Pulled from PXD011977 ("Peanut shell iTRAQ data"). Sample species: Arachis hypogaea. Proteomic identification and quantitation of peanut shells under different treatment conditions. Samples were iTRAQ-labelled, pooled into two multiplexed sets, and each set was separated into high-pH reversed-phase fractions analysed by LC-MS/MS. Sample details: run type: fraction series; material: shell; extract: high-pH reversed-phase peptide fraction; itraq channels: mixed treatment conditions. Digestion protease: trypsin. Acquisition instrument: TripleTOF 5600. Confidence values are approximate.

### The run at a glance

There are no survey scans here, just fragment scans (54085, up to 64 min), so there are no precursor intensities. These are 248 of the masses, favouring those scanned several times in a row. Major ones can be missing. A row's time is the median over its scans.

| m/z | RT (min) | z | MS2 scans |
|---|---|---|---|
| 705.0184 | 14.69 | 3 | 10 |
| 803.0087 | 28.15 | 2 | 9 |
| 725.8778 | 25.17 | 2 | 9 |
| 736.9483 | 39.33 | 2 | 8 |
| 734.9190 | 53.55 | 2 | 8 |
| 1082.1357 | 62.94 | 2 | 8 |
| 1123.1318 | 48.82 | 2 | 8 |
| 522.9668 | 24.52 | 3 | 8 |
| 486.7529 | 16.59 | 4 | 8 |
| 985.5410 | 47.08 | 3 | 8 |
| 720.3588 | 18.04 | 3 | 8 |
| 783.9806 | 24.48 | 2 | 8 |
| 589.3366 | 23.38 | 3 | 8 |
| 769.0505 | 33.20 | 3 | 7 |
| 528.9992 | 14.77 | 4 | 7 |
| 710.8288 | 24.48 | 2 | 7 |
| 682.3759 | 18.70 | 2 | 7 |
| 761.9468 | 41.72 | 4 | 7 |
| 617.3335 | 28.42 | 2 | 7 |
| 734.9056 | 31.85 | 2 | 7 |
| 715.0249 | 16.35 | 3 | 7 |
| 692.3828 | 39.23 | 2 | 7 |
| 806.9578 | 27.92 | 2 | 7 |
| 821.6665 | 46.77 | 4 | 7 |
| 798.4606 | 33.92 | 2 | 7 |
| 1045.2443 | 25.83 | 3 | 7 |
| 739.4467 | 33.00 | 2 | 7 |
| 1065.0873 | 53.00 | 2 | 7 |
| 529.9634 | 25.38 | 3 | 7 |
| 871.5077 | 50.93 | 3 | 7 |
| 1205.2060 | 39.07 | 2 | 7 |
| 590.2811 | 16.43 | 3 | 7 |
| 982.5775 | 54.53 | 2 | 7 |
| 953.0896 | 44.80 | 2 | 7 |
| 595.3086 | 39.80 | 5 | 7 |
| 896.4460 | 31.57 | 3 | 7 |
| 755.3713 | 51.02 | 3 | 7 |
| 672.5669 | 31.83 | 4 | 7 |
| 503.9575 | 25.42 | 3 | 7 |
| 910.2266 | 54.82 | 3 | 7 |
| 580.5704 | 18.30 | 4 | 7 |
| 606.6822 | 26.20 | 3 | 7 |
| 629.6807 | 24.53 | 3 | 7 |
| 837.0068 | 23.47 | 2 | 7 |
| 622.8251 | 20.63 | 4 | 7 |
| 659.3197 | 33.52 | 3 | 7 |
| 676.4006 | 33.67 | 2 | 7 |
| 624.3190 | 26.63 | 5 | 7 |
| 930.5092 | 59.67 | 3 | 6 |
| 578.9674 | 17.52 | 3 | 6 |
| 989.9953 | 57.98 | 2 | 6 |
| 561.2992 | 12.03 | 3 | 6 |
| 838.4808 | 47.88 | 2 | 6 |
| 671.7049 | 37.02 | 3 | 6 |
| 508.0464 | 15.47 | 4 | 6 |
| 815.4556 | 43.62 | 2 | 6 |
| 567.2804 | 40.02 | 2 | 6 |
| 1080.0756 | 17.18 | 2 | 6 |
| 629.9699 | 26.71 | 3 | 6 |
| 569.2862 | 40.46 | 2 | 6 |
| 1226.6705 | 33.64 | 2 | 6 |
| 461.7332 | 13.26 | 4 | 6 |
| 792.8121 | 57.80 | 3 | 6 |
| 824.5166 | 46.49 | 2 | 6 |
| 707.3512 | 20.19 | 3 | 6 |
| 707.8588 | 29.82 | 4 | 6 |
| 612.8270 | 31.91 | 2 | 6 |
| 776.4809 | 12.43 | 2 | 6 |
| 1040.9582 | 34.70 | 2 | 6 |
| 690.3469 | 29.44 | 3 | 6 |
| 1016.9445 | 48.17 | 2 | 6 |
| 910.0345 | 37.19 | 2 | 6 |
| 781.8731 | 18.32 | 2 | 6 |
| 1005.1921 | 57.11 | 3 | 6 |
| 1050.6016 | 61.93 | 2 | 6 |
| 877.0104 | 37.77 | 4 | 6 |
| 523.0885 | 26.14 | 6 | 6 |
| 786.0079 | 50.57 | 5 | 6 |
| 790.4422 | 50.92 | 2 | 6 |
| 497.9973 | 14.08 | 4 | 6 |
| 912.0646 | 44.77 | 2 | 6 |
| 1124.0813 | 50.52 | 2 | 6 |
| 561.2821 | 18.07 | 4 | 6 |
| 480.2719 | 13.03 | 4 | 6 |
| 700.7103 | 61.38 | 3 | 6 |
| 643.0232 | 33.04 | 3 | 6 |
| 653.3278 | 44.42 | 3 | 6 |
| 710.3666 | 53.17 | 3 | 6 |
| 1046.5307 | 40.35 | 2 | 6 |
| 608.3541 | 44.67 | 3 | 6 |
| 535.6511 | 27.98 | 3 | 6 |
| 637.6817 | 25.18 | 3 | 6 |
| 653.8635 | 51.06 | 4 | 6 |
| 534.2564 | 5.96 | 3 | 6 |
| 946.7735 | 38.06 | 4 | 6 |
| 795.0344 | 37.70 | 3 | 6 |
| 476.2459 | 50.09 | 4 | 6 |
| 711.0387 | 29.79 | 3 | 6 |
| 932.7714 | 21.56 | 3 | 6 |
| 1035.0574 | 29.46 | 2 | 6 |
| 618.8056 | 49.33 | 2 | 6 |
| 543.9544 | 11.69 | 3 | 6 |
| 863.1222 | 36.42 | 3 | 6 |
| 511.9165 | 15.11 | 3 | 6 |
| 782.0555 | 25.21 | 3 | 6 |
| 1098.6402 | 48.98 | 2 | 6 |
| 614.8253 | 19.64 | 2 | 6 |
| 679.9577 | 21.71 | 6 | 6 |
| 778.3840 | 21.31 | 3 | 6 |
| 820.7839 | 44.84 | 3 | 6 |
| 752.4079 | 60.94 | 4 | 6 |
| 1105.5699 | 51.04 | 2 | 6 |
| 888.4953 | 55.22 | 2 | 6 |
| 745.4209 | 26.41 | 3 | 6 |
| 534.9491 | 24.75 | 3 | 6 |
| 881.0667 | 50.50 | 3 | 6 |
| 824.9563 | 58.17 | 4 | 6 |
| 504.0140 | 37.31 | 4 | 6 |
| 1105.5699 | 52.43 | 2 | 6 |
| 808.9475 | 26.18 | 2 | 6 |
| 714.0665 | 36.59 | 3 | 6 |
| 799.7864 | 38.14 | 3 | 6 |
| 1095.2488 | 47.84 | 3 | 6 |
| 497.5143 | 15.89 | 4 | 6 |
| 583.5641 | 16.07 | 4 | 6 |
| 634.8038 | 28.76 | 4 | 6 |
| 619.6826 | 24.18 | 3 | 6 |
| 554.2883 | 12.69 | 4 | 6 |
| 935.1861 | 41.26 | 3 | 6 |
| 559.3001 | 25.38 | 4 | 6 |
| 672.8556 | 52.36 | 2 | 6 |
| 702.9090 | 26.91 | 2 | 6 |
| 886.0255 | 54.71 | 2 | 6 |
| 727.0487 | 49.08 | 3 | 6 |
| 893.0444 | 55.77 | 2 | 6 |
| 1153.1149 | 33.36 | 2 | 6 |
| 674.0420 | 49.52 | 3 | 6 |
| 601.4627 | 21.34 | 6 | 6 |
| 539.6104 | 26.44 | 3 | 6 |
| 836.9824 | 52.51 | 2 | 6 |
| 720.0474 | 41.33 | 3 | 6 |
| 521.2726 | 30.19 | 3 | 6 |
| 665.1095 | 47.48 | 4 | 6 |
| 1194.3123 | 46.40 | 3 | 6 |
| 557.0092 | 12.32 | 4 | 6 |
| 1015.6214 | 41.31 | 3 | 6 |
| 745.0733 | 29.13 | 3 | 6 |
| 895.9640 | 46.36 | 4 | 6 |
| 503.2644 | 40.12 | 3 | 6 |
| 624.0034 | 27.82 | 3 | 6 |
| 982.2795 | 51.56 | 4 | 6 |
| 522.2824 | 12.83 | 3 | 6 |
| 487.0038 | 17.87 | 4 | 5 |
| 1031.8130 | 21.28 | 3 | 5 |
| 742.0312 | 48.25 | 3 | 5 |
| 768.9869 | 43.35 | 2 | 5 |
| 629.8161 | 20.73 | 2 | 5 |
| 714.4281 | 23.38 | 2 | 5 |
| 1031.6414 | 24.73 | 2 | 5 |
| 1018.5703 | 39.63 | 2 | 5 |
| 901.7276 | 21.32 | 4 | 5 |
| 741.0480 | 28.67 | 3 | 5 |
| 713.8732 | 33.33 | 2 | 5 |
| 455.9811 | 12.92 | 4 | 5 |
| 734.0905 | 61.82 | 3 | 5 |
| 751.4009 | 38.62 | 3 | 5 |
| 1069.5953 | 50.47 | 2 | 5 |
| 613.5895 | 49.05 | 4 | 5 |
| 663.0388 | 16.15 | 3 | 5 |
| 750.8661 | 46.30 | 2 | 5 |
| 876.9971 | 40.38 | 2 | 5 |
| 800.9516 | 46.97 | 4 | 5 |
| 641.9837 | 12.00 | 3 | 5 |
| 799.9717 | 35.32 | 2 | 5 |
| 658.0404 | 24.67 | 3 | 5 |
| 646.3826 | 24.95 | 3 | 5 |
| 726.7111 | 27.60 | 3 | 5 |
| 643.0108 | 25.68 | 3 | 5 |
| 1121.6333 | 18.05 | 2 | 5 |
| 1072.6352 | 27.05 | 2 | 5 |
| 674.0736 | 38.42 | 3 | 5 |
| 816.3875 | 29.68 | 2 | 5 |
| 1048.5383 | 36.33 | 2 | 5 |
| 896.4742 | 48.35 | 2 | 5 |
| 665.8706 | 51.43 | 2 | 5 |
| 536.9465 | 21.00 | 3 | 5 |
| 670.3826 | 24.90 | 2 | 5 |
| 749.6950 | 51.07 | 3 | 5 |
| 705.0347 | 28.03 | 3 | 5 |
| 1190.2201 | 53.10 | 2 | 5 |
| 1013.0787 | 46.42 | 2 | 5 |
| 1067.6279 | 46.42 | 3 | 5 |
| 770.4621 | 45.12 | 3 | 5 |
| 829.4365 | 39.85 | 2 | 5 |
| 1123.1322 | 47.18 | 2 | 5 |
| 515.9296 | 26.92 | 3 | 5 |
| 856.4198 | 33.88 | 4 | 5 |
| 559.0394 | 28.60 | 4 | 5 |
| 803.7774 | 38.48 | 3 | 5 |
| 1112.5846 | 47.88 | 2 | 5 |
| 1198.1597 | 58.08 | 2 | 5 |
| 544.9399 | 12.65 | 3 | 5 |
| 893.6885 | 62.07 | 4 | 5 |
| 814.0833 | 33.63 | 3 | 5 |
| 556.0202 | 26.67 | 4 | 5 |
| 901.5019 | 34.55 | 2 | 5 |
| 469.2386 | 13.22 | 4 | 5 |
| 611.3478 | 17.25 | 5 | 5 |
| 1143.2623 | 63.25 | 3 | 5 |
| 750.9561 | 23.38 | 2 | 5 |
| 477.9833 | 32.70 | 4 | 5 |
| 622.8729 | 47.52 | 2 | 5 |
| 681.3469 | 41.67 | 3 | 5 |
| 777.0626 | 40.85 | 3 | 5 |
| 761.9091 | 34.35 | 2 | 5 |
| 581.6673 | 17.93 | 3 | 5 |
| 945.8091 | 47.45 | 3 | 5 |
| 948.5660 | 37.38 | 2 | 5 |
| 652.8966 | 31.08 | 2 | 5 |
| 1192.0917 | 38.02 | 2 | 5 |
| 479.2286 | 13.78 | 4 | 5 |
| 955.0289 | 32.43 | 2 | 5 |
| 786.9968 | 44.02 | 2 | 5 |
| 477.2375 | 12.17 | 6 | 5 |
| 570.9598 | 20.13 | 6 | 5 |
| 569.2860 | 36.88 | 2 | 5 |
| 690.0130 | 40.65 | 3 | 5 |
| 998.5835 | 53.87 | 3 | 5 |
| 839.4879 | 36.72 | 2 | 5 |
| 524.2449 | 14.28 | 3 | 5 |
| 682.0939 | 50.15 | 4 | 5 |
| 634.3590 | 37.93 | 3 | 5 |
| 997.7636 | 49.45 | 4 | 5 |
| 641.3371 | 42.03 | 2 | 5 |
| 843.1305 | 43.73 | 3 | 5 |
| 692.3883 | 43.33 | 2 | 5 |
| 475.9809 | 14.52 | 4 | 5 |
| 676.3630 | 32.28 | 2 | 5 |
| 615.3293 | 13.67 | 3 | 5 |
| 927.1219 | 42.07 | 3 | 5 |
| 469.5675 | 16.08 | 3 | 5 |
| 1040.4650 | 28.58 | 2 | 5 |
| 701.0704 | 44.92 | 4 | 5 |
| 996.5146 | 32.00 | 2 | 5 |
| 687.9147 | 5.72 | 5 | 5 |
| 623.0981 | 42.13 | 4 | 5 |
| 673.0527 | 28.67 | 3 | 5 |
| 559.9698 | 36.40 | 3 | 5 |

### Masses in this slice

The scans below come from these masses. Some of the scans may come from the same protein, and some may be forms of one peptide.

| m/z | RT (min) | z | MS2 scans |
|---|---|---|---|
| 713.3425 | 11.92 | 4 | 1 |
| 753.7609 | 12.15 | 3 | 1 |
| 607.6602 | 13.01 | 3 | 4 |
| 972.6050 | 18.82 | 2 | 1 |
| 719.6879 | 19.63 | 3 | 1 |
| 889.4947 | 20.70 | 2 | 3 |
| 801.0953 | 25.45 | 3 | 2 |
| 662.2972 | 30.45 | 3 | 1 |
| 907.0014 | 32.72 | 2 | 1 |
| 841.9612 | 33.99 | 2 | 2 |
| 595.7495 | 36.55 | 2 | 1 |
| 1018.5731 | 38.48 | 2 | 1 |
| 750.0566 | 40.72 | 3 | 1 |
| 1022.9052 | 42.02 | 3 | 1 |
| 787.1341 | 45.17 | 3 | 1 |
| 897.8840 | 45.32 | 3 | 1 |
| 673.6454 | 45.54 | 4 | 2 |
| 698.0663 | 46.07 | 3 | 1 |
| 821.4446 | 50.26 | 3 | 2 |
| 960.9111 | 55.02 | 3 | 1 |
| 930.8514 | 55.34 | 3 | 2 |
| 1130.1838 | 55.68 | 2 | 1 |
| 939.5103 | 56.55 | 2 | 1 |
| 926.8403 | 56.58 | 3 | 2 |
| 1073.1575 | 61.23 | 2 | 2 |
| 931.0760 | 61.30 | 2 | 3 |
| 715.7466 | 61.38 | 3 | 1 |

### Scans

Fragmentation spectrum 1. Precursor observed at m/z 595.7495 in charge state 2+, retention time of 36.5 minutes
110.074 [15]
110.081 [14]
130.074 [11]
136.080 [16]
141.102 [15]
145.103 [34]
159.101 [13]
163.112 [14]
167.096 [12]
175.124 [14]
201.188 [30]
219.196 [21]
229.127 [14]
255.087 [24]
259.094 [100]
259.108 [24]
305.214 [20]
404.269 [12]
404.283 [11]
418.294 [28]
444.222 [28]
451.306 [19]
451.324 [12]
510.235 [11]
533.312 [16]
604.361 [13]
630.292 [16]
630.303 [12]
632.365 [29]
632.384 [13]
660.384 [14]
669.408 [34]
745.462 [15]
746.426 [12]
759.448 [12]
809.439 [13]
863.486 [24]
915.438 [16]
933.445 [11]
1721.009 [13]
Suggested sequence: none found

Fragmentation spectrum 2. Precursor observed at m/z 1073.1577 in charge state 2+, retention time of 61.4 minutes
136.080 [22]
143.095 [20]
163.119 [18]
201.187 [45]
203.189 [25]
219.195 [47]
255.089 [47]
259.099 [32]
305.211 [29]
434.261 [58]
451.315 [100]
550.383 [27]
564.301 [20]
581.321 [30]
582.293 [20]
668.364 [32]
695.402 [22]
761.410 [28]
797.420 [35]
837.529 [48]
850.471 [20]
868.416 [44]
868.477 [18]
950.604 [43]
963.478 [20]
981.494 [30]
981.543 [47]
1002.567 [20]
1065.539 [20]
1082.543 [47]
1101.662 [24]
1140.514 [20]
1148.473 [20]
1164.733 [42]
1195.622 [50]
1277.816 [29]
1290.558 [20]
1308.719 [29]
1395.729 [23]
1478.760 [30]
Suggested sequence: (itraq8)-EFSEALTLLSSLVK(itraq8)
Chance of being right: 99%
From: PCI domain-containing protein (Ahy_A07g035350, A0A445CDP4)
Peak assignments: 305.211 = cleaved tag, 434.261 = b1, 451.315 = y1, 550.383 = y2, 581.321 = b2, 668.364 = b3, 837.529 = y5, 868.416 = b5, 950.604 = y6, 981.494 = b6, 1082.543 = b7, 1164.733 = y8, 1195.622 = b8, 1277.816 = y9, 1308.719 = b9

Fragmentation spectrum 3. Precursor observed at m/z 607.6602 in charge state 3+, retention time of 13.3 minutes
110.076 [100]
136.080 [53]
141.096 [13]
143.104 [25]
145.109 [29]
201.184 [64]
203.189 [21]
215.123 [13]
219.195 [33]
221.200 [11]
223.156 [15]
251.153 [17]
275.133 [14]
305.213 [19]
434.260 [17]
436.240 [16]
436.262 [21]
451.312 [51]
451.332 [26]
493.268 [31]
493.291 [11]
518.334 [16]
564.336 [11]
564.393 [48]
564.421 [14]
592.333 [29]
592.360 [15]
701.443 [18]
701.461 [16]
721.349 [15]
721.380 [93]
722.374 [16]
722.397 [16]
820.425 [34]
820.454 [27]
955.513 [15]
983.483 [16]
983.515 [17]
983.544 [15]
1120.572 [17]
Suggested sequence: (itraq8)-TGEYVEHHLK(itraq8)
Chance of being right: 98%
From: Calnexin homolog (Ahy_B03g063857, A0A444ZYA1)
Peak assignments: 305.213 = cleaved tag, 451.312 = y1, 564.336 = a3, 564.393 = y2, 592.333 = b3, 701.461 = y3, 983.483 = b6, 1120.572 = b7

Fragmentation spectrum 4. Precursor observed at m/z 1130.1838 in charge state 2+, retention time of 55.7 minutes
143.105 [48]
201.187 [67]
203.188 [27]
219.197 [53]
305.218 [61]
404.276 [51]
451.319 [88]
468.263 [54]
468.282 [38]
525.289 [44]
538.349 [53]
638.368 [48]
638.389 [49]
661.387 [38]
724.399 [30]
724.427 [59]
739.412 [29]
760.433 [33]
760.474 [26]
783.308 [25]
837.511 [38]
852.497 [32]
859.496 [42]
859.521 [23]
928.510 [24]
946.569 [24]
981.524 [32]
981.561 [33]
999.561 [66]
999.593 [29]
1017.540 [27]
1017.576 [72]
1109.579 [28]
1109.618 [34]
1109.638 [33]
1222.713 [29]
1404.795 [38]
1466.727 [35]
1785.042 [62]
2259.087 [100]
Suggested sequence: (itraq8)-YGLTLEQLSLLWSK(itraq8)
Chance of being right: 99%
From: allantoinase (Ahy_B10g101038, A0A444WYF6)
Peak assignments: 451.319 = y1, 468.282 = b1, 525.289 = b2, 538.349 = y2, 638.389 = b3, 724.427 = y3, 837.511 = y4, 852.497 = b5, 859.496 = y12-NH3 2+, 981.561 = b6, 1109.618 = b7, 1222.713 = b8, 1404.795 = b10-H2O

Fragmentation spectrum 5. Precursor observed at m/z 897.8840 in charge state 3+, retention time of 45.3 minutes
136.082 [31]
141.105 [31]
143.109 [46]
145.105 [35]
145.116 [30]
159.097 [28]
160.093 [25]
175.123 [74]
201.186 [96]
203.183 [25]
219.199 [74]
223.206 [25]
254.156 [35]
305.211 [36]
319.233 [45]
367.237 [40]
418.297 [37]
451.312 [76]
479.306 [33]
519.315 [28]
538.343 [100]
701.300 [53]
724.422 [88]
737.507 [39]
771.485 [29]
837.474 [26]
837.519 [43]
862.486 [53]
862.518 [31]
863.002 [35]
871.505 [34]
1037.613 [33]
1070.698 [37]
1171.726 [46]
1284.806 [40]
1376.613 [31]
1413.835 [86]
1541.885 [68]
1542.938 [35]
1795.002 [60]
Compared with scan 4, this peptide measures about 432.28 Da heavier. Recurring here: that scan's y1, y2, y3 and y4. Moved by the same mass: scan 4's b6 to 1413.835 (b7 here), b7 to 1541.885 (b8 here).
Suggested sequence: (itraq8)-K(itraq8)YGLTLEQLSLLWSK(itraq8)
Chance of being right: 99%
From: allantoinase (Ahy_B10g101038, A0A444WYF6)
Peak assignments: 305.211 = cleaved tag, 451.312 = y1, 479.306 = b3 2+, 519.315 = y6 2+, 538.343 = y2, 724.422 = y3, 737.507 = b1, 837.519 = y4, 862.518 = b10-H2O 2+, 863.002 = b10-NH3 2+, 871.505 = b10 2+, 1037.613 = y6, 1070.698 = b4, 1171.726 = b5, 1284.806 = b6, 1413.835 = b7, 1541.885 = b8

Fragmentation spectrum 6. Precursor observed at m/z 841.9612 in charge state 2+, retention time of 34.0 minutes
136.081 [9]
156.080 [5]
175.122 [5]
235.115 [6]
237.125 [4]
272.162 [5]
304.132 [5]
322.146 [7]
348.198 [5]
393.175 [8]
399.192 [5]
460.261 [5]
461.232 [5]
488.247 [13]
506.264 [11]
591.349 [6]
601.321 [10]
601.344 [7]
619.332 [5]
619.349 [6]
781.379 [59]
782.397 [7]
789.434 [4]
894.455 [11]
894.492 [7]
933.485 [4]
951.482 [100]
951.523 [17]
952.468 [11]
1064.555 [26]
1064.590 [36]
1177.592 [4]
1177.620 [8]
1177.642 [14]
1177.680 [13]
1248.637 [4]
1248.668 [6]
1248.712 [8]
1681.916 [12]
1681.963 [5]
Suggested sequence: LGTYALIGLPSSYATR
Chance of being right: 90%
From: 3-isopropylmalate dehydratase (DS421_19g637470, A0A6B9V4X4)
Peak assignments: 175.122 = y1, 272.162 = b3, 488.247 = b5-H2O, 506.264 = b5, 601.344 = b6-H2O, 619.349 = b6, 781.379 = y7, 894.455 = y8, 933.485 = y9-H2O, 951.482 = y9, 1064.590 = y10, 1177.642 = y11, 1248.712 = y12

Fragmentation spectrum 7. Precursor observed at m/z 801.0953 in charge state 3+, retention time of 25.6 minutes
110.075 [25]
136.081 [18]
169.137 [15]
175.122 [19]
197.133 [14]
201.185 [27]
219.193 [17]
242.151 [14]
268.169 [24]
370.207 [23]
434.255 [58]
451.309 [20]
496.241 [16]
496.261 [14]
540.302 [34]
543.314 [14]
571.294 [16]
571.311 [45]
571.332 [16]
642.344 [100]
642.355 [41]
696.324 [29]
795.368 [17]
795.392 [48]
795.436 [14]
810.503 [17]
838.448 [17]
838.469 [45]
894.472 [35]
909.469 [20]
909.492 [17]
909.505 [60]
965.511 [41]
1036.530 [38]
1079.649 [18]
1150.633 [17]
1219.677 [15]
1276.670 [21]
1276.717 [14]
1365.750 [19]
Suggested sequence: (itraq8)-EHAPVALGASGAAAVVAESYAR
Chance of being right: 99%
From: 3-isopropylmalate dehydratase (DS421_19g637470, A0A6B9V4X4)
Peak assignments: 175.122 = y1, 242.151 = internal-ALG, 370.207 = b4 2+, 434.255 = b1, 496.261 = y4, 540.302 = b8 2+, 543.314 = a2, 571.311 = b2, 642.355 = b3, 696.324 = y6, 795.392 = y7, 795.436 = prec-NH3 3+, 838.469 = b5, 894.472 = y8, 909.505 = b6, 965.511 = y9, 1036.530 = y10, 1150.633 = b9, 1219.677 = b10-H2O, 1276.717 = b11-H2O, 1365.750 = b12

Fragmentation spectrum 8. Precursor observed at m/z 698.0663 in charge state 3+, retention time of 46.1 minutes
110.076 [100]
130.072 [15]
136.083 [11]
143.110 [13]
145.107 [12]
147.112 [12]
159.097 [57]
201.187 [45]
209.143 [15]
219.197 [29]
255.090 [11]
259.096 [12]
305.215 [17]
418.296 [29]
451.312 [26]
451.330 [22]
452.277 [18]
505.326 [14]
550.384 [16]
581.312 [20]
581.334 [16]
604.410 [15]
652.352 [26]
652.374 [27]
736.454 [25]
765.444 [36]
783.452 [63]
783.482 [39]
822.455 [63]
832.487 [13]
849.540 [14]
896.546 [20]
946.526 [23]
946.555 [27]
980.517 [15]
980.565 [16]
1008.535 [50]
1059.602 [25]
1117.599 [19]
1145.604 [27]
Suggested sequence: (itraq8)-LSVIDNIHLPPTLLSR
Chance of being right: 90%
From: DNA replication licensing factor MCM4 (Ahy_A03g016326, A0A445E2W4)
Peak assignments: 305.215 = cleaved tag, 418.296 = b1, 505.326 = b2, 783.482 = y7, 896.546 = y8, 946.555 = b6

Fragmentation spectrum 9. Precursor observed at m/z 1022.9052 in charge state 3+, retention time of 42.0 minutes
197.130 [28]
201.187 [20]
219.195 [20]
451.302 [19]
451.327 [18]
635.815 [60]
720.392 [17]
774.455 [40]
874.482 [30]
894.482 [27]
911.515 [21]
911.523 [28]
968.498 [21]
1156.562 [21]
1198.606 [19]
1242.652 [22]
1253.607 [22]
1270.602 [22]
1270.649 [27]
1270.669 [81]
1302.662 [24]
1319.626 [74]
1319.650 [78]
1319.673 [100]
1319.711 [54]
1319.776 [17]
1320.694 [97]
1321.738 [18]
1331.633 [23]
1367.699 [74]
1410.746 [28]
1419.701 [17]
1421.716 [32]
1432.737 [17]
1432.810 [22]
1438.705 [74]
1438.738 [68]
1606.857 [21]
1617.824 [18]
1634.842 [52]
Suggested sequence: (itraq8)-GLGLEHMNNPAPVIPSQLTSSILMSR
Chance of being right: 90%
From: Acyl-coenzyme A oxidase (Ahy_A03g015158, A0A445DZS7)
Peak assignments: 774.455 = b5, 874.482 = b14 2+, 894.482 = y8, 911.523 = b6, 1242.652 = a9, 1253.607 = b9-NH3, 1270.649 = b9, 1302.662 = y12-NH3, 1319.711 = y12, 1367.699 = b10, 1410.746 = a11, 1421.716 = b11-NH3, 1432.810 = y13, 1438.738 = b11, 1606.857 = a13, 1617.824 = b13-NH3, 1634.842 = b13

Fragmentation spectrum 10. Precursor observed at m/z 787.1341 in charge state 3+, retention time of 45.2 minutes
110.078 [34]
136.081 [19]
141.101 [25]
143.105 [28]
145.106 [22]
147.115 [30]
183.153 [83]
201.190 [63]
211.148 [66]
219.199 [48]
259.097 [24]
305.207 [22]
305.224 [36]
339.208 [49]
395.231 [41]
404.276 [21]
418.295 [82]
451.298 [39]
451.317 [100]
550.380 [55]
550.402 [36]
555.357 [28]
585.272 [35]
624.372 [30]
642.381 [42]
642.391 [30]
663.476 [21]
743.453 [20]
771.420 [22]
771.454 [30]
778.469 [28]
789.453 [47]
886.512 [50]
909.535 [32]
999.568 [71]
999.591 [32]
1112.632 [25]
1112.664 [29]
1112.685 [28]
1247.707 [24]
Suggested sequence: (itraq8)-LHSFPLLPIQMDIVK(itraq8)
Chance of being right: 99%
From: Trafficking protein particle complex II-specific subunit (Ahy_B06g085635, A0A444YV62)
Peak assignments: 395.231 = b4 2+, 418.295 = b1, 451.317 = y1, 550.380 = y2, 555.357 = b2, 585.272 = internal-PIQMD, 624.372 = y8 2+, 642.391 = b3, 663.476 = y3, 771.454 = b4-H2O, 789.453 = b4, 886.512 = b5, 909.535 = y5, 999.591 = b6, 1112.685 = b7

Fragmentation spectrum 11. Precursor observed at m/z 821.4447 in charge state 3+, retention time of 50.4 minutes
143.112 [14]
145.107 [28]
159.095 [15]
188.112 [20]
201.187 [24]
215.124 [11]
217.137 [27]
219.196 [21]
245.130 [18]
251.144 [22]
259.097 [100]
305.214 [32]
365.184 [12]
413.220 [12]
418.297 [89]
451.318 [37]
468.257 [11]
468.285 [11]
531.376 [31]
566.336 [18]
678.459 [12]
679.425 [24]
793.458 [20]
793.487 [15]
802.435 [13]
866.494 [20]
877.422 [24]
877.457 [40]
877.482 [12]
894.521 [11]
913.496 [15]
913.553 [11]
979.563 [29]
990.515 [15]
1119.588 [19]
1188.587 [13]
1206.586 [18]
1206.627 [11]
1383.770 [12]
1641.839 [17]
Suggested sequence: (itraq8)-ISQEDLESPFVSFLDK(itraq8)
Chance of being right: 90%
From: RWP-RK domain-containing protein (Ahy_Scaffold1g107205, A0A444WV06)
Peak assignments: 305.214 = cleaved tag, 418.297 = b1, 451.318 = y1, 566.336 = y2, 679.425 = y3, 793.458 = y11 2+, 877.457 = b5, 1119.588 = b7, 1188.587 = b8-H2O, 1206.627 = b8

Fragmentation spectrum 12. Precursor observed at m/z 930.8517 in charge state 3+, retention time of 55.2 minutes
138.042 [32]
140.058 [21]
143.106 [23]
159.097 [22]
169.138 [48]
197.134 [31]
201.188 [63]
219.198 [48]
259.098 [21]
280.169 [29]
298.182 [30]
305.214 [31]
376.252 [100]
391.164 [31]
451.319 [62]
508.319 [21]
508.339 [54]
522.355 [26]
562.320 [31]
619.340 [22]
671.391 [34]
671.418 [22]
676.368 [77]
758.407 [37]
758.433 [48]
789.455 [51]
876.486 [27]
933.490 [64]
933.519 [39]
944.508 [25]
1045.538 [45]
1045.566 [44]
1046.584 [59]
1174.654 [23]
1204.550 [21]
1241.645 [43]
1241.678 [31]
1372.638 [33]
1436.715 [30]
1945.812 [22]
Suggested sequence: (itraq8)-AWGGISGLQFDLPVTWSYGK(itraq8)
Chance of being right: 99%
From: allantoinase (Ahy_B10g101038, A0A444WYF6)
Peak assignments: 305.214 = cleaved tag, 376.252 = b1, 451.319 = y1, 508.339 = y2, 562.320 = b2, 619.340 = b3, 671.391 = y3, 676.368 = b4, 758.433 = y4, 789.455 = b5, 876.486 = b6, 933.519 = b7, 944.508 = y5, 1045.566 = y6, 1046.584 = b8, 1174.654 = b9, 1241.678 = y8

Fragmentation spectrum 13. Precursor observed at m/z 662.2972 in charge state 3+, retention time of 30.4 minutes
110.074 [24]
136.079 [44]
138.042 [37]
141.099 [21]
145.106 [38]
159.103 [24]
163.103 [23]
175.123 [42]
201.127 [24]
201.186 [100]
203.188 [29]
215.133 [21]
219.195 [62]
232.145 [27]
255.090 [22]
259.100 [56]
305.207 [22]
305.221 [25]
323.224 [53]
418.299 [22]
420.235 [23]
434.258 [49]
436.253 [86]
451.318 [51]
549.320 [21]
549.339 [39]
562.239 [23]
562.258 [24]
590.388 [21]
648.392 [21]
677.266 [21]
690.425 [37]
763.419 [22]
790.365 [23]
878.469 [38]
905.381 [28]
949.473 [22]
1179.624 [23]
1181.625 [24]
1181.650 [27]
Suggested sequence: (itraq8)-MLVDDAMDIDNSEGR
Chance of being right: 99%
From: DNA replication licensing factor MCM4 (Ahy_A03g016326, A0A445E2W4)
Peak assignments: 232.145 = y2, 436.253 = b1, 549.339 = b2, 562.258 = y5, 763.419 = b4, 790.365 = y7, 878.469 = b5, 905.381 = y8

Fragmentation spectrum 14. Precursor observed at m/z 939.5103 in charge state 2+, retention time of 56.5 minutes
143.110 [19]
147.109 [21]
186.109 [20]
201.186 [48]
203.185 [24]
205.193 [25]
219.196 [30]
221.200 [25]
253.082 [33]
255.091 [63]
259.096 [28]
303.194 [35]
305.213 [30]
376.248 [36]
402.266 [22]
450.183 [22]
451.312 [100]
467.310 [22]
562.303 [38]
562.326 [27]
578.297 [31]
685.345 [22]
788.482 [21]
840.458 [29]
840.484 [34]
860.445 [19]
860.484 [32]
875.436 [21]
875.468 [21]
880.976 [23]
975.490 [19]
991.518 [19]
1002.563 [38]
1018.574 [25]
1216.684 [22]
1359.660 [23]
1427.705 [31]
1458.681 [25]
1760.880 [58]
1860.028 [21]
Suggested sequence: (itraq8)-AADLLDDFFDK(itraq8)
Chance of being right: 75%
Not ruled out: none of these (confidence 25%)
Peak assignments: 305.213 = cleaved tag, 376.248 = b1, 451.312 = y1, 562.303 = b3, 788.482 = b5, 860.484 = y4, 975.490 = y5, 1427.705 = b10

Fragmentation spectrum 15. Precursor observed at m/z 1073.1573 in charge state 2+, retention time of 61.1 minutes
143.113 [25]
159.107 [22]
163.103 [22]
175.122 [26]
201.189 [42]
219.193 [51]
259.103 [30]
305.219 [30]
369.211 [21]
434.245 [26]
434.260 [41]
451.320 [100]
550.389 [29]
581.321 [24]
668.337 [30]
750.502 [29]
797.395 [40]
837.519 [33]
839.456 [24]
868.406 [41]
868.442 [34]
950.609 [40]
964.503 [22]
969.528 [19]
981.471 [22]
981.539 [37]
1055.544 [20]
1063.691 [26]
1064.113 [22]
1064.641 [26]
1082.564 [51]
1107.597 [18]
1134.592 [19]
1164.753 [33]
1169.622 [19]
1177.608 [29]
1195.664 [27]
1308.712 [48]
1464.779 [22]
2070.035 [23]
Same precursor as scan 2 and at about the same time. Recurring here: that scan's b2, b7, b9, y1, y2, y5, y6 and y8.
Suggested sequence: (itraq8)-EFSEALTLLSSLVK(itraq8)
Chance of being right: 99%
From: PCI domain-containing protein (Ahy_A07g035350, A0A445CDP4)
Peak assignments: 434.260 = b1, 451.320 = y1, 550.389 = y2, 581.321 = b2, 750.502 = y4, 797.395 = b4, 837.519 = y5, 868.442 = b5, 950.609 = y6, 981.539 = b6, 1063.691 = y7, 1064.113 = prec-H2O 2+, 1064.641 = prec-NH3 2+, 1082.564 = b7, 1164.753 = y8, 1195.664 = b8, 1308.712 = b9, 1464.779 = b11-H2O

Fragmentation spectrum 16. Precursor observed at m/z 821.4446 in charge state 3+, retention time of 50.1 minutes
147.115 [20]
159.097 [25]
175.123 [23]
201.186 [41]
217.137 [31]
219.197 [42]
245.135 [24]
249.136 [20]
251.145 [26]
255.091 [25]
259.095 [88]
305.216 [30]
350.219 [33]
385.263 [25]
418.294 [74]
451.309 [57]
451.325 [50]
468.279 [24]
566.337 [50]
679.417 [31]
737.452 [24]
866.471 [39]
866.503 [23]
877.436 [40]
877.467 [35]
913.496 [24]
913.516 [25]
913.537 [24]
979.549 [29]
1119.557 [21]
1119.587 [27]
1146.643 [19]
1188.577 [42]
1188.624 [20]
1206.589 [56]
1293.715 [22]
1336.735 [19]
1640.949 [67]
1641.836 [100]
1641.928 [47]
Same precursor as scan 11 and at about the same time. Recurring here: scan 11's b1, b5, b7, y1, y2 and y3.
Suggested sequence: (itraq8)-ISQEDLESPFVSFLDK(itraq8)
Chance of being right: 90%
From: RWP-RK domain-containing protein (Ahy_Scaffold1g107205, A0A444WV06)
Peak assignments: 305.216 = cleaved tag, 418.294 = b1, 451.325 = y1, 566.337 = y2, 679.417 = y3, 877.467 = b5, 913.537 = y5, 1119.587 = b7, 1188.624 = b8-H2O

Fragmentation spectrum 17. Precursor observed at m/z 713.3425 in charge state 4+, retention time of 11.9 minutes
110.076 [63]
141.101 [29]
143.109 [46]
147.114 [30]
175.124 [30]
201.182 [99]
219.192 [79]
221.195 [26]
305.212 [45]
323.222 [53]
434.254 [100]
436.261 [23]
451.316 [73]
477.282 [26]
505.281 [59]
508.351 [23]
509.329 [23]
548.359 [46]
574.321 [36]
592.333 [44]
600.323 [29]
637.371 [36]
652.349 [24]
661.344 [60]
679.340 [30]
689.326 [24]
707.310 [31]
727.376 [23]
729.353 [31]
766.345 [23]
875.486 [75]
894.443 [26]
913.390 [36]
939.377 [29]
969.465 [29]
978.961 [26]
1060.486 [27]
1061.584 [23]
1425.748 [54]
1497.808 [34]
Suggested sequence: (itraq8)-EASSSQNDDDMLQHLHTEGK(itraq8)
Chance of being right: 90%
From: DNA replication licensing factor MCM4 (Ahy_A03g016326, A0A445E2W4)
Peak assignments: 305.212 = cleaved tag, 434.254 = b1, 451.316 = y1, 661.344 = b4-H2O, 875.486 = y5, 894.443 = b6, 978.961 = y14 2+, 1497.808 = y10

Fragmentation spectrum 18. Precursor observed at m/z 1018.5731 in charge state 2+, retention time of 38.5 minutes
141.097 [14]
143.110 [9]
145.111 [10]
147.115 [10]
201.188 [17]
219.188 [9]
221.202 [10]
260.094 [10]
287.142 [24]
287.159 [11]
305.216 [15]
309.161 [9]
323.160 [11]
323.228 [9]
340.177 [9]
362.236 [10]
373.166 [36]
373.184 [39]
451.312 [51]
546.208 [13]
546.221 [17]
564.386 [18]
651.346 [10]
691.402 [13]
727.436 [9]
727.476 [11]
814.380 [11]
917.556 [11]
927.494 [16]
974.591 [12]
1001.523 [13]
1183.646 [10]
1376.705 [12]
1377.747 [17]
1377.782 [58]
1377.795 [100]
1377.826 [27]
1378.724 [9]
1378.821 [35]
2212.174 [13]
Suggested sequence: (ac)-MLSGDIPPNQTIYIK(itraq8)
Chance of being right: 55%
Not ruled out: none of these (confidence 45%)
From: RRM domain-containing protein (Ahy_B07g087173, A0A444YBE4), if the peptide is right
Peak assignments: 287.142 = b2, 451.312 = y1, 546.221 = b5, 651.346 = internal-PPNQTI, 727.476 = y3, 1377.795 = y9

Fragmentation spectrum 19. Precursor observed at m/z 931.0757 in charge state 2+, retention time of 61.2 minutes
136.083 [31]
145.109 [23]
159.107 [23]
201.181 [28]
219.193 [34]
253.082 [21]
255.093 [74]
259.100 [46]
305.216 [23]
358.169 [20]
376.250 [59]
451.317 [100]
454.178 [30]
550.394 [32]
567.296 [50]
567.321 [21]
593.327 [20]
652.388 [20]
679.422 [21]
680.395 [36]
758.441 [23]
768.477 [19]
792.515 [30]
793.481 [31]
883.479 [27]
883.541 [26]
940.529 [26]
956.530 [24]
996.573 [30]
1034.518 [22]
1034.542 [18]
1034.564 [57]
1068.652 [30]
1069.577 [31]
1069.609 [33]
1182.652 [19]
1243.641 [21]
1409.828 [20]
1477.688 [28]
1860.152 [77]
Suggested sequence: (itraq8)-FDLIYLILDK(itraq8)
Chance of being right: 99%
From: DNA replication licensing factor MCM4 (Ahy_A03g016326, A0A445E2W4)
Peak assignments: 451.317 = y1, 567.296 = b2, 652.388 = a3, 679.422 = y3, 680.395 = b3, 792.515 = y4, 793.481 = b4, 956.530 = b5, 1068.652 = y6, 1069.609 = b6, 1409.828 = y9

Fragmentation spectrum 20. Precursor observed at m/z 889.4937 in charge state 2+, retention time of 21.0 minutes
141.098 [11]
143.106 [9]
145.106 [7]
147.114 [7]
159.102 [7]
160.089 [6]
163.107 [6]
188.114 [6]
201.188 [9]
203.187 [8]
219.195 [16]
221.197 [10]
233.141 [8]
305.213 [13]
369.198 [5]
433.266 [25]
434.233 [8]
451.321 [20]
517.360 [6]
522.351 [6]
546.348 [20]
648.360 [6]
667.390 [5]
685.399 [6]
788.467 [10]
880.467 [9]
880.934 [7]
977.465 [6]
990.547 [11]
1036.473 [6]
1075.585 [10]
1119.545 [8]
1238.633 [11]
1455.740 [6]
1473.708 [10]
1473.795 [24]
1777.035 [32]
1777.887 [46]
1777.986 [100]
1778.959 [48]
Suggested sequence: (itraq8)-QIIESMSYAK(itraq8)
Chance of being right: 99%
From: Beta-hexosaminidase (Ahy_B09g099560, A0A444XU92)
Peak assignments: 433.266 = b1, 451.321 = y1, 522.351 = y2, 546.348 = b2, 685.399 = y3, 788.467 = b4, 1075.585 = b7-H2O, 1119.545 = y7, 1238.633 = b8-H2O, 1777.986 = prec

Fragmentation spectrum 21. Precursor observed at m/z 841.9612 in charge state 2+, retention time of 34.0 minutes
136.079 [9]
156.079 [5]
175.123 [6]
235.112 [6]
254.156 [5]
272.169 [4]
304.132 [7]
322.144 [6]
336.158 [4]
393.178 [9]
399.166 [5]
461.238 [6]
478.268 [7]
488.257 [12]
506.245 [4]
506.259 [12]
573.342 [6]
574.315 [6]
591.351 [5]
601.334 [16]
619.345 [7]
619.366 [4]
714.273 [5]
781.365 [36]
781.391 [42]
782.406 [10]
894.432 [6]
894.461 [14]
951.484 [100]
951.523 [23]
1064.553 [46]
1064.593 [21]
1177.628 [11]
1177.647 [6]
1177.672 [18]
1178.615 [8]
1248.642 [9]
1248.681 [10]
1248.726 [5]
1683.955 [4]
The same precursor as scan 6 and at about the same time. Shared peaks include that scan's b5, b6, y7, y8, y9, y10 and y11.
Suggested sequence: LGTYALIGLPSSYATR
Chance of being right: 90%
From: 3-isopropylmalate dehydratase (DS421_19g637470, A0A6B9V4X4)
Peak assignments: 393.178 = internal-GTYA, 488.257 = b5-H2O, 506.259 = b5, 591.351 = a6, 601.334 = b6-H2O, 619.345 = b6, 781.391 = y7, 894.461 = y8, 951.484 = y9, 1064.593 = y10, 1177.647 = y11, 1248.681 = y12

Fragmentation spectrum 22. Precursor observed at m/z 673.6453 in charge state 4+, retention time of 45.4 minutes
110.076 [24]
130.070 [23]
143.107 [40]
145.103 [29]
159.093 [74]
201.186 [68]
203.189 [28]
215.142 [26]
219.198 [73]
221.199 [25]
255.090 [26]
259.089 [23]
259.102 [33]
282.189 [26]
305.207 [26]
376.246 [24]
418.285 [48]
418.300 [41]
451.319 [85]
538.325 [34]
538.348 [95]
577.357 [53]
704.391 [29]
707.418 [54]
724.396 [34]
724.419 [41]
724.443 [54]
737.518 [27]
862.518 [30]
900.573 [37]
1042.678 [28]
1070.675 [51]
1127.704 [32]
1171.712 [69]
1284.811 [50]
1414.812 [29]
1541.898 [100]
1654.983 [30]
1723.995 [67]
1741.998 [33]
Same neutral mass as scan 5, in a different charge state and at about the same time. Recurring here: scan 5's b1, b4, b5, b6, b8, y1, y2 and y3.
Suggested sequence: (itraq8)-K(itraq8)YGLTLEQLSLLWSK(itraq8)
Chance of being right: 99%
From: allantoinase (Ahy_B10g101038, A0A444WYF6)
Peak assignments: 159.093 = imm(W), 451.319 = y1, 538.348 = y2, 577.357 = b5-H2O 2+, 707.418 = b7 2+, 724.419 = y3, 737.518 = b1, 862.518 = b10-H2O 2+, 900.573 = b2, 1042.678 = a4, 1070.675 = b4, 1171.712 = b5, 1284.811 = b6, 1541.898 = b8, 1654.983 = b9, 1723.995 = b10-H2O, 1741.998 = b10

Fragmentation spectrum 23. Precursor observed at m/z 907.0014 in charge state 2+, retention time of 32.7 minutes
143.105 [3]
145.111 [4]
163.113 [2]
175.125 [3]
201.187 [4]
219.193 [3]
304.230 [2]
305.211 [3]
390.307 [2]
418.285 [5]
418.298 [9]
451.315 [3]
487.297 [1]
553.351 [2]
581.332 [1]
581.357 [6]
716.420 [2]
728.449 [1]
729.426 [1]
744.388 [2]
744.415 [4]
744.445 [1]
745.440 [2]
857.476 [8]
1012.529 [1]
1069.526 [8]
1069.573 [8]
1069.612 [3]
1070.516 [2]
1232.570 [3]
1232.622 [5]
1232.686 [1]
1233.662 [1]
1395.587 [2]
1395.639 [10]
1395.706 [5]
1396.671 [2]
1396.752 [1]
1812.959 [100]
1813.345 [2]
Suggested sequence: (itraq8)-LYYPDEGALQALR
Chance of being right: 99%
From: glucan endo-1,3-beta-D-glucosidase (Ahy_B03g067658, A0A445A7Q9)
Peak assignments: 305.211 = cleaved tag, 390.307 = a1, 418.298 = b1, 487.297 = y4, 581.357 = b2, 716.420 = a3, 728.449 = y7, 744.415 = b3, 857.476 = y8, 1069.573 = y10, 1232.622 = y11, 1395.706 = y12

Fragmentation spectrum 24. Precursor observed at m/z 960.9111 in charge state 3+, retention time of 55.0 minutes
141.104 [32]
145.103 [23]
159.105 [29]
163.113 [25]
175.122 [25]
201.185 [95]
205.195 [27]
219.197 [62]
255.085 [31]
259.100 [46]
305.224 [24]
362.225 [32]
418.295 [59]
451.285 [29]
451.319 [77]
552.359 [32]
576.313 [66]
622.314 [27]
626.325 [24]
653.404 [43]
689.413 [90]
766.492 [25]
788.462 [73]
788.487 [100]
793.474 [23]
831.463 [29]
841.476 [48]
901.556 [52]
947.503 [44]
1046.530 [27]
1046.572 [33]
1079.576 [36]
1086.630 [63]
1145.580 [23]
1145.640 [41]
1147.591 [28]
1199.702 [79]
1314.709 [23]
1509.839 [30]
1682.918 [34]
Suggested sequence: (itraq8)-GVDLVLANLPPISSGTLYITTK(itraq8)
Chance of being right: 90%
From: Chloride conductance regulatory protein ICln (Ahy_A10g048239, A0A445B4L7)
Peak assignments: 362.225 = b1, 451.319 = y1, 552.359 = y2, 576.313 = b3, 653.404 = y3, 689.413 = b4, 766.492 = y4, 788.487 = b5, 841.476 = y13 2+, 901.556 = b6, 1086.630 = b8, 1199.702 = b9

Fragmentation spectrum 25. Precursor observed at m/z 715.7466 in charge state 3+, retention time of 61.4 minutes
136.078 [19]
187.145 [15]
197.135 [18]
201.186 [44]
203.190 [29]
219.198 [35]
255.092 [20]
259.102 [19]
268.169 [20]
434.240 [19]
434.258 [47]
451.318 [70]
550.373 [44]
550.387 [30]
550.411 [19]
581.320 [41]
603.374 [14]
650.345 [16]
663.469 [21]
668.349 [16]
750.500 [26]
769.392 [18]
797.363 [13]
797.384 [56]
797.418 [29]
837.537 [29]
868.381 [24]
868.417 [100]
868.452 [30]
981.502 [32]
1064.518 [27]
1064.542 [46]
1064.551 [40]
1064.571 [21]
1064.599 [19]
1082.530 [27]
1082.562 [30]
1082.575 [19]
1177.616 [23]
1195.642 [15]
Same neutral mass as scan 15, at another charge and at about the same time. Shared peaks include scan 15's b4, b5, b7, b8, y1, y2, y4 and y5.
Suggested sequence: (itraq8)-EFSEALTLLSSLVK(itraq8)
Chance of being right: 99%
From: PCI domain-containing protein (Ahy_A07g035350, A0A445CDP4)
Peak assignments: 434.258 = b1, 451.318 = y1, 550.387 = y2, 581.320 = b2, 650.345 = b3-H2O, 663.469 = y3, 668.349 = b3, 750.500 = y4, 797.384 = b4, 837.537 = y5, 868.452 = b5, 981.502 = b6, 1064.551 = b7-H2O, 1082.562 = b7, 1195.642 = b8

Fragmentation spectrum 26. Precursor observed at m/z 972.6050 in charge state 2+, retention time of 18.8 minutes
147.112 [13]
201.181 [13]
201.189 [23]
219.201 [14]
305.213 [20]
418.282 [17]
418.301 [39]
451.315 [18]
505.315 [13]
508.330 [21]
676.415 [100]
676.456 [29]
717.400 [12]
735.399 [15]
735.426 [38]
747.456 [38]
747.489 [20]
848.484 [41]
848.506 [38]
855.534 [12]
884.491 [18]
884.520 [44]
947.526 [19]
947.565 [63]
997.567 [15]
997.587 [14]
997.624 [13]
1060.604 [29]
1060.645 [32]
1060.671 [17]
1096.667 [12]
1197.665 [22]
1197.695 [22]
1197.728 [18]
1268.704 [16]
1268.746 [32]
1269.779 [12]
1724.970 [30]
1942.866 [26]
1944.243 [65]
Suggested sequence: (itraq8)-LSTEIVIHAPAGK(itraq8)
Chance of being right: 99%
From: Bet v I/Major latex protein domain-containing protein (Ahy_B08g090119, A0A444XZK9)
Peak assignments: 305.213 = cleaved tag, 418.301 = b1, 451.315 = y1, 508.330 = y2, 676.415 = y4, 717.400 = b4-H2O, 735.426 = b4, 747.456 = y5, 848.506 = b5, 884.520 = y6, 947.565 = b6, 997.624 = y7, 1060.645 = b7, 1096.667 = y8, 1197.728 = b8, 1268.746 = b9

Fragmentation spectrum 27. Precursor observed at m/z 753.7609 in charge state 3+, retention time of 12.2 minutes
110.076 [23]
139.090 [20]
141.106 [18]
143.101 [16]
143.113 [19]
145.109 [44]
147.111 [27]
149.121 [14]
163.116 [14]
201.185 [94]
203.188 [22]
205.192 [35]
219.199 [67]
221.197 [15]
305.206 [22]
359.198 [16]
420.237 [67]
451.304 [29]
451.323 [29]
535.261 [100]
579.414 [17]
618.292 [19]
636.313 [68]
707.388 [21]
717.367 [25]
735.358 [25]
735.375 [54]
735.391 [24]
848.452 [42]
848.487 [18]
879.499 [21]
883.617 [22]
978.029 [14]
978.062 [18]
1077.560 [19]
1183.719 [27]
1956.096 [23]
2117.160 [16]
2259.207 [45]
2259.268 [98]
Suggested sequence: (itraq8)-DDTVILDGAGDK(itraq8)K(itraq8)
Chance of being right: 99%
From: Chaperonin CPN60-2 (Ahy_B09g098392, A0A444XRR7)
Peak assignments: 420.237 = b1, 451.323 = y1, 535.261 = b2, 618.292 = b3-H2O, 636.313 = b3, 707.388 = a4, 717.367 = b4-H2O, 735.375 = b4, 848.452 = b5, 883.617 = y2, 1183.719 = y6

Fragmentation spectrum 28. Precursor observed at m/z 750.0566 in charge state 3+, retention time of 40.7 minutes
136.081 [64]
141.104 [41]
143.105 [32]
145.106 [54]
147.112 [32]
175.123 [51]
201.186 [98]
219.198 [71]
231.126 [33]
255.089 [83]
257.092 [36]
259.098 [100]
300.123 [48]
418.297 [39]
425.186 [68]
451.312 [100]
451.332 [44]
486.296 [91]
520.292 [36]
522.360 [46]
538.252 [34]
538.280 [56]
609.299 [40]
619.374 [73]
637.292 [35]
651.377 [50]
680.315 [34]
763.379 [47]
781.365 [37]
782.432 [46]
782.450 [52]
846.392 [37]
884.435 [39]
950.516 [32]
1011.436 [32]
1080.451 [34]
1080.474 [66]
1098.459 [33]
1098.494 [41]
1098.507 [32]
Suggested sequence: (ac)-ASSHLAATTESLALAMEAK(itraq8)
Chance of being right: 90%
From: PCI domain-containing protein (Ahy_A07g035350, A0A445CDP4)
Peak assignments: 425.186 = b4, 451.312 = y1, 522.360 = y2, 538.252 = b5, 609.299 = b6, 763.379 = b8-H2O, 782.432 = y4, 1080.474 = b11-H2O, 1098.507 = b11

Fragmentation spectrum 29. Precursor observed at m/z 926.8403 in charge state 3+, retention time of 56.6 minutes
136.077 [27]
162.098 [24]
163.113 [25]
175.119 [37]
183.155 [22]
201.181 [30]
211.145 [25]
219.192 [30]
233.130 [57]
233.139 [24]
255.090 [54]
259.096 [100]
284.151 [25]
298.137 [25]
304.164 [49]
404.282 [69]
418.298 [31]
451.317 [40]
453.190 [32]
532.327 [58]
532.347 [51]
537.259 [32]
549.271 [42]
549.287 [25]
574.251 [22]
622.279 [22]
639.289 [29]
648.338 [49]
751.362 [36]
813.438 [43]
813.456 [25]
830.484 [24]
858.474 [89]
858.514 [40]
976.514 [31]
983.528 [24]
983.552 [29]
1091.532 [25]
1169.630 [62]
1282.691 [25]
Suggested sequence: (itraq8)-EDVPLPPEEVSIWGIPLLADER
Chance of being right: 90%
From: Patellin-3 (Ahy_A03g012295, A0A445DT01)
Peak assignments: 175.119 = y1, 304.164 = y2, 549.287 = b2, 813.438 = y7, 858.474 = b5, 983.552 = y9, 1169.630 = y10, 1282.691 = y11

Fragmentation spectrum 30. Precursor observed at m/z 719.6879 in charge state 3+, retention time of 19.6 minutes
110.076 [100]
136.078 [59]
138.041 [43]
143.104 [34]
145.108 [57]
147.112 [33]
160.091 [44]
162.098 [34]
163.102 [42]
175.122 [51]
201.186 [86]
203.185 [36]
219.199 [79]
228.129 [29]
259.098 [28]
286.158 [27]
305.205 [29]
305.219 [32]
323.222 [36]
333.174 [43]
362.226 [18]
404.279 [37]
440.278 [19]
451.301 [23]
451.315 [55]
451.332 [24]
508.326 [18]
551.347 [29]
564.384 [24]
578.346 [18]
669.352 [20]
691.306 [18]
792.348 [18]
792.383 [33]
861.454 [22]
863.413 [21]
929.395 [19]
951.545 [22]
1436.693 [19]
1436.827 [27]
Suggested sequence: (itraq8)-VFVSVDYNHTMEQQR
Chance of being right: 55%
Not ruled out: none of these (confidence 45%)
From: Acyl-coenzyme A oxidase (Ahy_A03g015158, A0A445DZS7), if the peptide is right
Peak assignments: 136.078 = imm(Y), 175.122 = y1, 404.279 = b1, 551.347 = b2, 691.306 = y5, 951.545 = b6

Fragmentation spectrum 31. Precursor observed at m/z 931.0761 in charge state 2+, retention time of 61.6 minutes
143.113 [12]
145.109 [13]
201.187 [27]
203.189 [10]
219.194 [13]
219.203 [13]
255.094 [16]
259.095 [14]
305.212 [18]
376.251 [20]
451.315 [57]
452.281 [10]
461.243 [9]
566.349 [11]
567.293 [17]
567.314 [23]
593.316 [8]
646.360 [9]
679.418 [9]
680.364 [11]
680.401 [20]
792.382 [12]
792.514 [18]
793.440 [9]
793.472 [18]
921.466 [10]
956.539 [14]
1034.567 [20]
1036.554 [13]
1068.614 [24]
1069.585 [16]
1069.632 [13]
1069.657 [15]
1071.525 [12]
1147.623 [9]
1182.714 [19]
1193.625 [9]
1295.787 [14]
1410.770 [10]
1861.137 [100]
The same precursor as scan 19 and at about the same time. Shared peaks include that scan's b3, b4, b5, b6, y1, y3 and y4.
Suggested sequence: (itraq8)-FDLIYLILDK(itraq8)
Chance of being right: 99%
From: DNA replication licensing factor MCM4 (Ahy_A03g016326, A0A445E2W4)
Peak assignments: 305.212 = cleaved tag, 451.315 = y1, 452.281 = b1, 566.349 = y2, 567.314 = b2, 679.418 = y3, 680.401 = b3, 792.514 = y4, 793.472 = b4, 956.539 = b5, 1069.632 = b6, 1182.714 = b7, 1295.787 = b8, 1861.137 = prec

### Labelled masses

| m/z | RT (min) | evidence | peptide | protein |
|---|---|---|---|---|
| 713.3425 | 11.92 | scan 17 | (itraq8)-EASSSQNDDDMLQHLHTEGK(itraq8) | DNA replication licensing factor MCM4 (A0A445E2W4) |
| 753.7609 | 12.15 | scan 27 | (itraq8)-DDTVILDGAGDK(itraq8)K(itraq8) | Chaperonin CPN60-2 (A0A444XRR7) |
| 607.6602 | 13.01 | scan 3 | (itraq8)-TGEYVEHHLK(itraq8) | Calnexin homolog (A0A444ZYA1) |
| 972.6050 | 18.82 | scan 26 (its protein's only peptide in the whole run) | (itraq8)-LSTEIVIHAPAGK(itraq8) | Bet v I/Major latex protein domain-containing protein (A0A444XZK9) (rests on one peptide) |
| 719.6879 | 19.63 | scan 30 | (itraq8)-VFVSVDYNHTMEQQR (uncertain) | Acyl-coenzyme A oxidase (A0A445DZS7), if the peptide is right |
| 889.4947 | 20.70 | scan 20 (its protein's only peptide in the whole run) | (itraq8)-QIIESMSYAK(itraq8) | Beta-hexosaminidase (A0A444XU92) (rests on one peptide) |
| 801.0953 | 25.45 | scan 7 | (itraq8)-EHAPVALGASGAAAVVAESYAR | 3-isopropylmalate dehydratase (A0A6B9V4X4) |
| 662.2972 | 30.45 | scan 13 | (itraq8)-MLVDDAMDIDNSEGR | DNA replication licensing factor MCM4 (A0A445E2W4) |
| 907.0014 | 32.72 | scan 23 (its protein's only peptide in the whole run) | (itraq8)-LYYPDEGALQALR | glucan endo-1,3-beta-D-glucosidase (A0A445A7Q9) (rests on one peptide) |
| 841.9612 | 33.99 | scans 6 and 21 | LGTYALIGLPSSYATR | 3-isopropylmalate dehydratase (A0A6B9V4X4) |
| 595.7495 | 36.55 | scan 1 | not assigned | - |
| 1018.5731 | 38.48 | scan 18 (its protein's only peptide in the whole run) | (ac)-MLSGDIPPNQTIYIK(itraq8) (uncertain) | RRM domain-containing protein (A0A444YBE4), if the peptide is right (rests on one peptide) |
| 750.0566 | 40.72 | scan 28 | (ac)-ASSHLAATTESLALAMEAK(itraq8) | PCI domain-containing protein (A0A445CDP4) |
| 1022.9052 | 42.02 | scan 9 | (itraq8)-GLGLEHMNNPAPVIPSQLTSSILMSR | Acyl-coenzyme A oxidase (A0A445DZS7) |
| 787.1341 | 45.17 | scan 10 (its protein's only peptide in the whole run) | (itraq8)-LHSFPLLPIQMDIVK(itraq8) | Trafficking protein particle complex II-specific subunit (A0A444YV62) (rests on one peptide) |
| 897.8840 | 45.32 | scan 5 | (itraq8)-K(itraq8)YGLTLEQLSLLWSK(itraq8) | allantoinase (A0A444WYF6) |
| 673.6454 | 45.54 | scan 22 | (itraq8)-K(itraq8)YGLTLEQLSLLWSK(itraq8) | allantoinase (A0A444WYF6) |
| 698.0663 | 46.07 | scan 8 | (itraq8)-LSVIDNIHLPPTLLSR | DNA replication licensing factor MCM4 (A0A445E2W4) |
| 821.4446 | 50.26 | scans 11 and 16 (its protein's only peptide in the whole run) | (itraq8)-ISQEDLESPFVSFLDK(itraq8) | RWP-RK domain-containing protein (A0A444WV06) (rests on one peptide) |
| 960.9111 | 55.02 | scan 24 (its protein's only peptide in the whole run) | (itraq8)-GVDLVLANLPPISSGTLYITTK(itraq8) | Chloride conductance regulatory protein ICln (A0A445B4L7) (rests on one peptide) |
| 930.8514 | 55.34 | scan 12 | (itraq8)-AWGGISGLQFDLPVTWSYGK(itraq8) | allantoinase (A0A444WYF6) |
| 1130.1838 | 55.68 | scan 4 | (itraq8)-YGLTLEQLSLLWSK(itraq8) | allantoinase (A0A444WYF6) |
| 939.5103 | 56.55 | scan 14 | (itraq8)-AADLLDDFFDK(itraq8) (uncertain) | - |
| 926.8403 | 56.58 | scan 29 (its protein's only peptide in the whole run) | (itraq8)-EDVPLPPEEVSIWGIPLLADER | Patellin-3 (A0A445DT01) (rests on one peptide) |
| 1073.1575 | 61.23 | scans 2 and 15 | (itraq8)-EFSEALTLLSSLVK(itraq8) | PCI domain-containing protein (A0A445CDP4) |
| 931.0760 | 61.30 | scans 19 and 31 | (itraq8)-FDLIYLILDK(itraq8) | DNA replication licensing factor MCM4 (A0A445E2W4) |
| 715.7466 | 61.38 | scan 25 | (itraq8)-EFSEALTLLSSLVK(itraq8) | PCI domain-containing protein (A0A445CDP4) |

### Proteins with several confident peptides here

- Scans 2, 15, 25 and 28: 2 peptides of PCI domain-containing protein (Ahy_A07g035350, A0A445CDP4). These scans cover residues 49-67 and 189-202 of its 469 residues.
- Scans 4, 5, 12 and 22: 3 peptides of allantoinase (Ahy_B10g101038, A0A444WYF6). These scans cover residues 395-429 of its 515 residues.
- Scans 6, 7 and 21: 2 peptides of 3-isopropylmalate dehydratase (DS421_19g637470, A0A6B9V4X4). These scans cover residues 114-129 and 156-177 of its 256 residues.
- Scans 8, 13, 17, 19 and 31: 4 peptides of DNA replication licensing factor MCM4 (Ahy_A03g016326, A0A445E2W4). These scans cover residues 135-154, 392-406 and 598-623 of its 839 residues.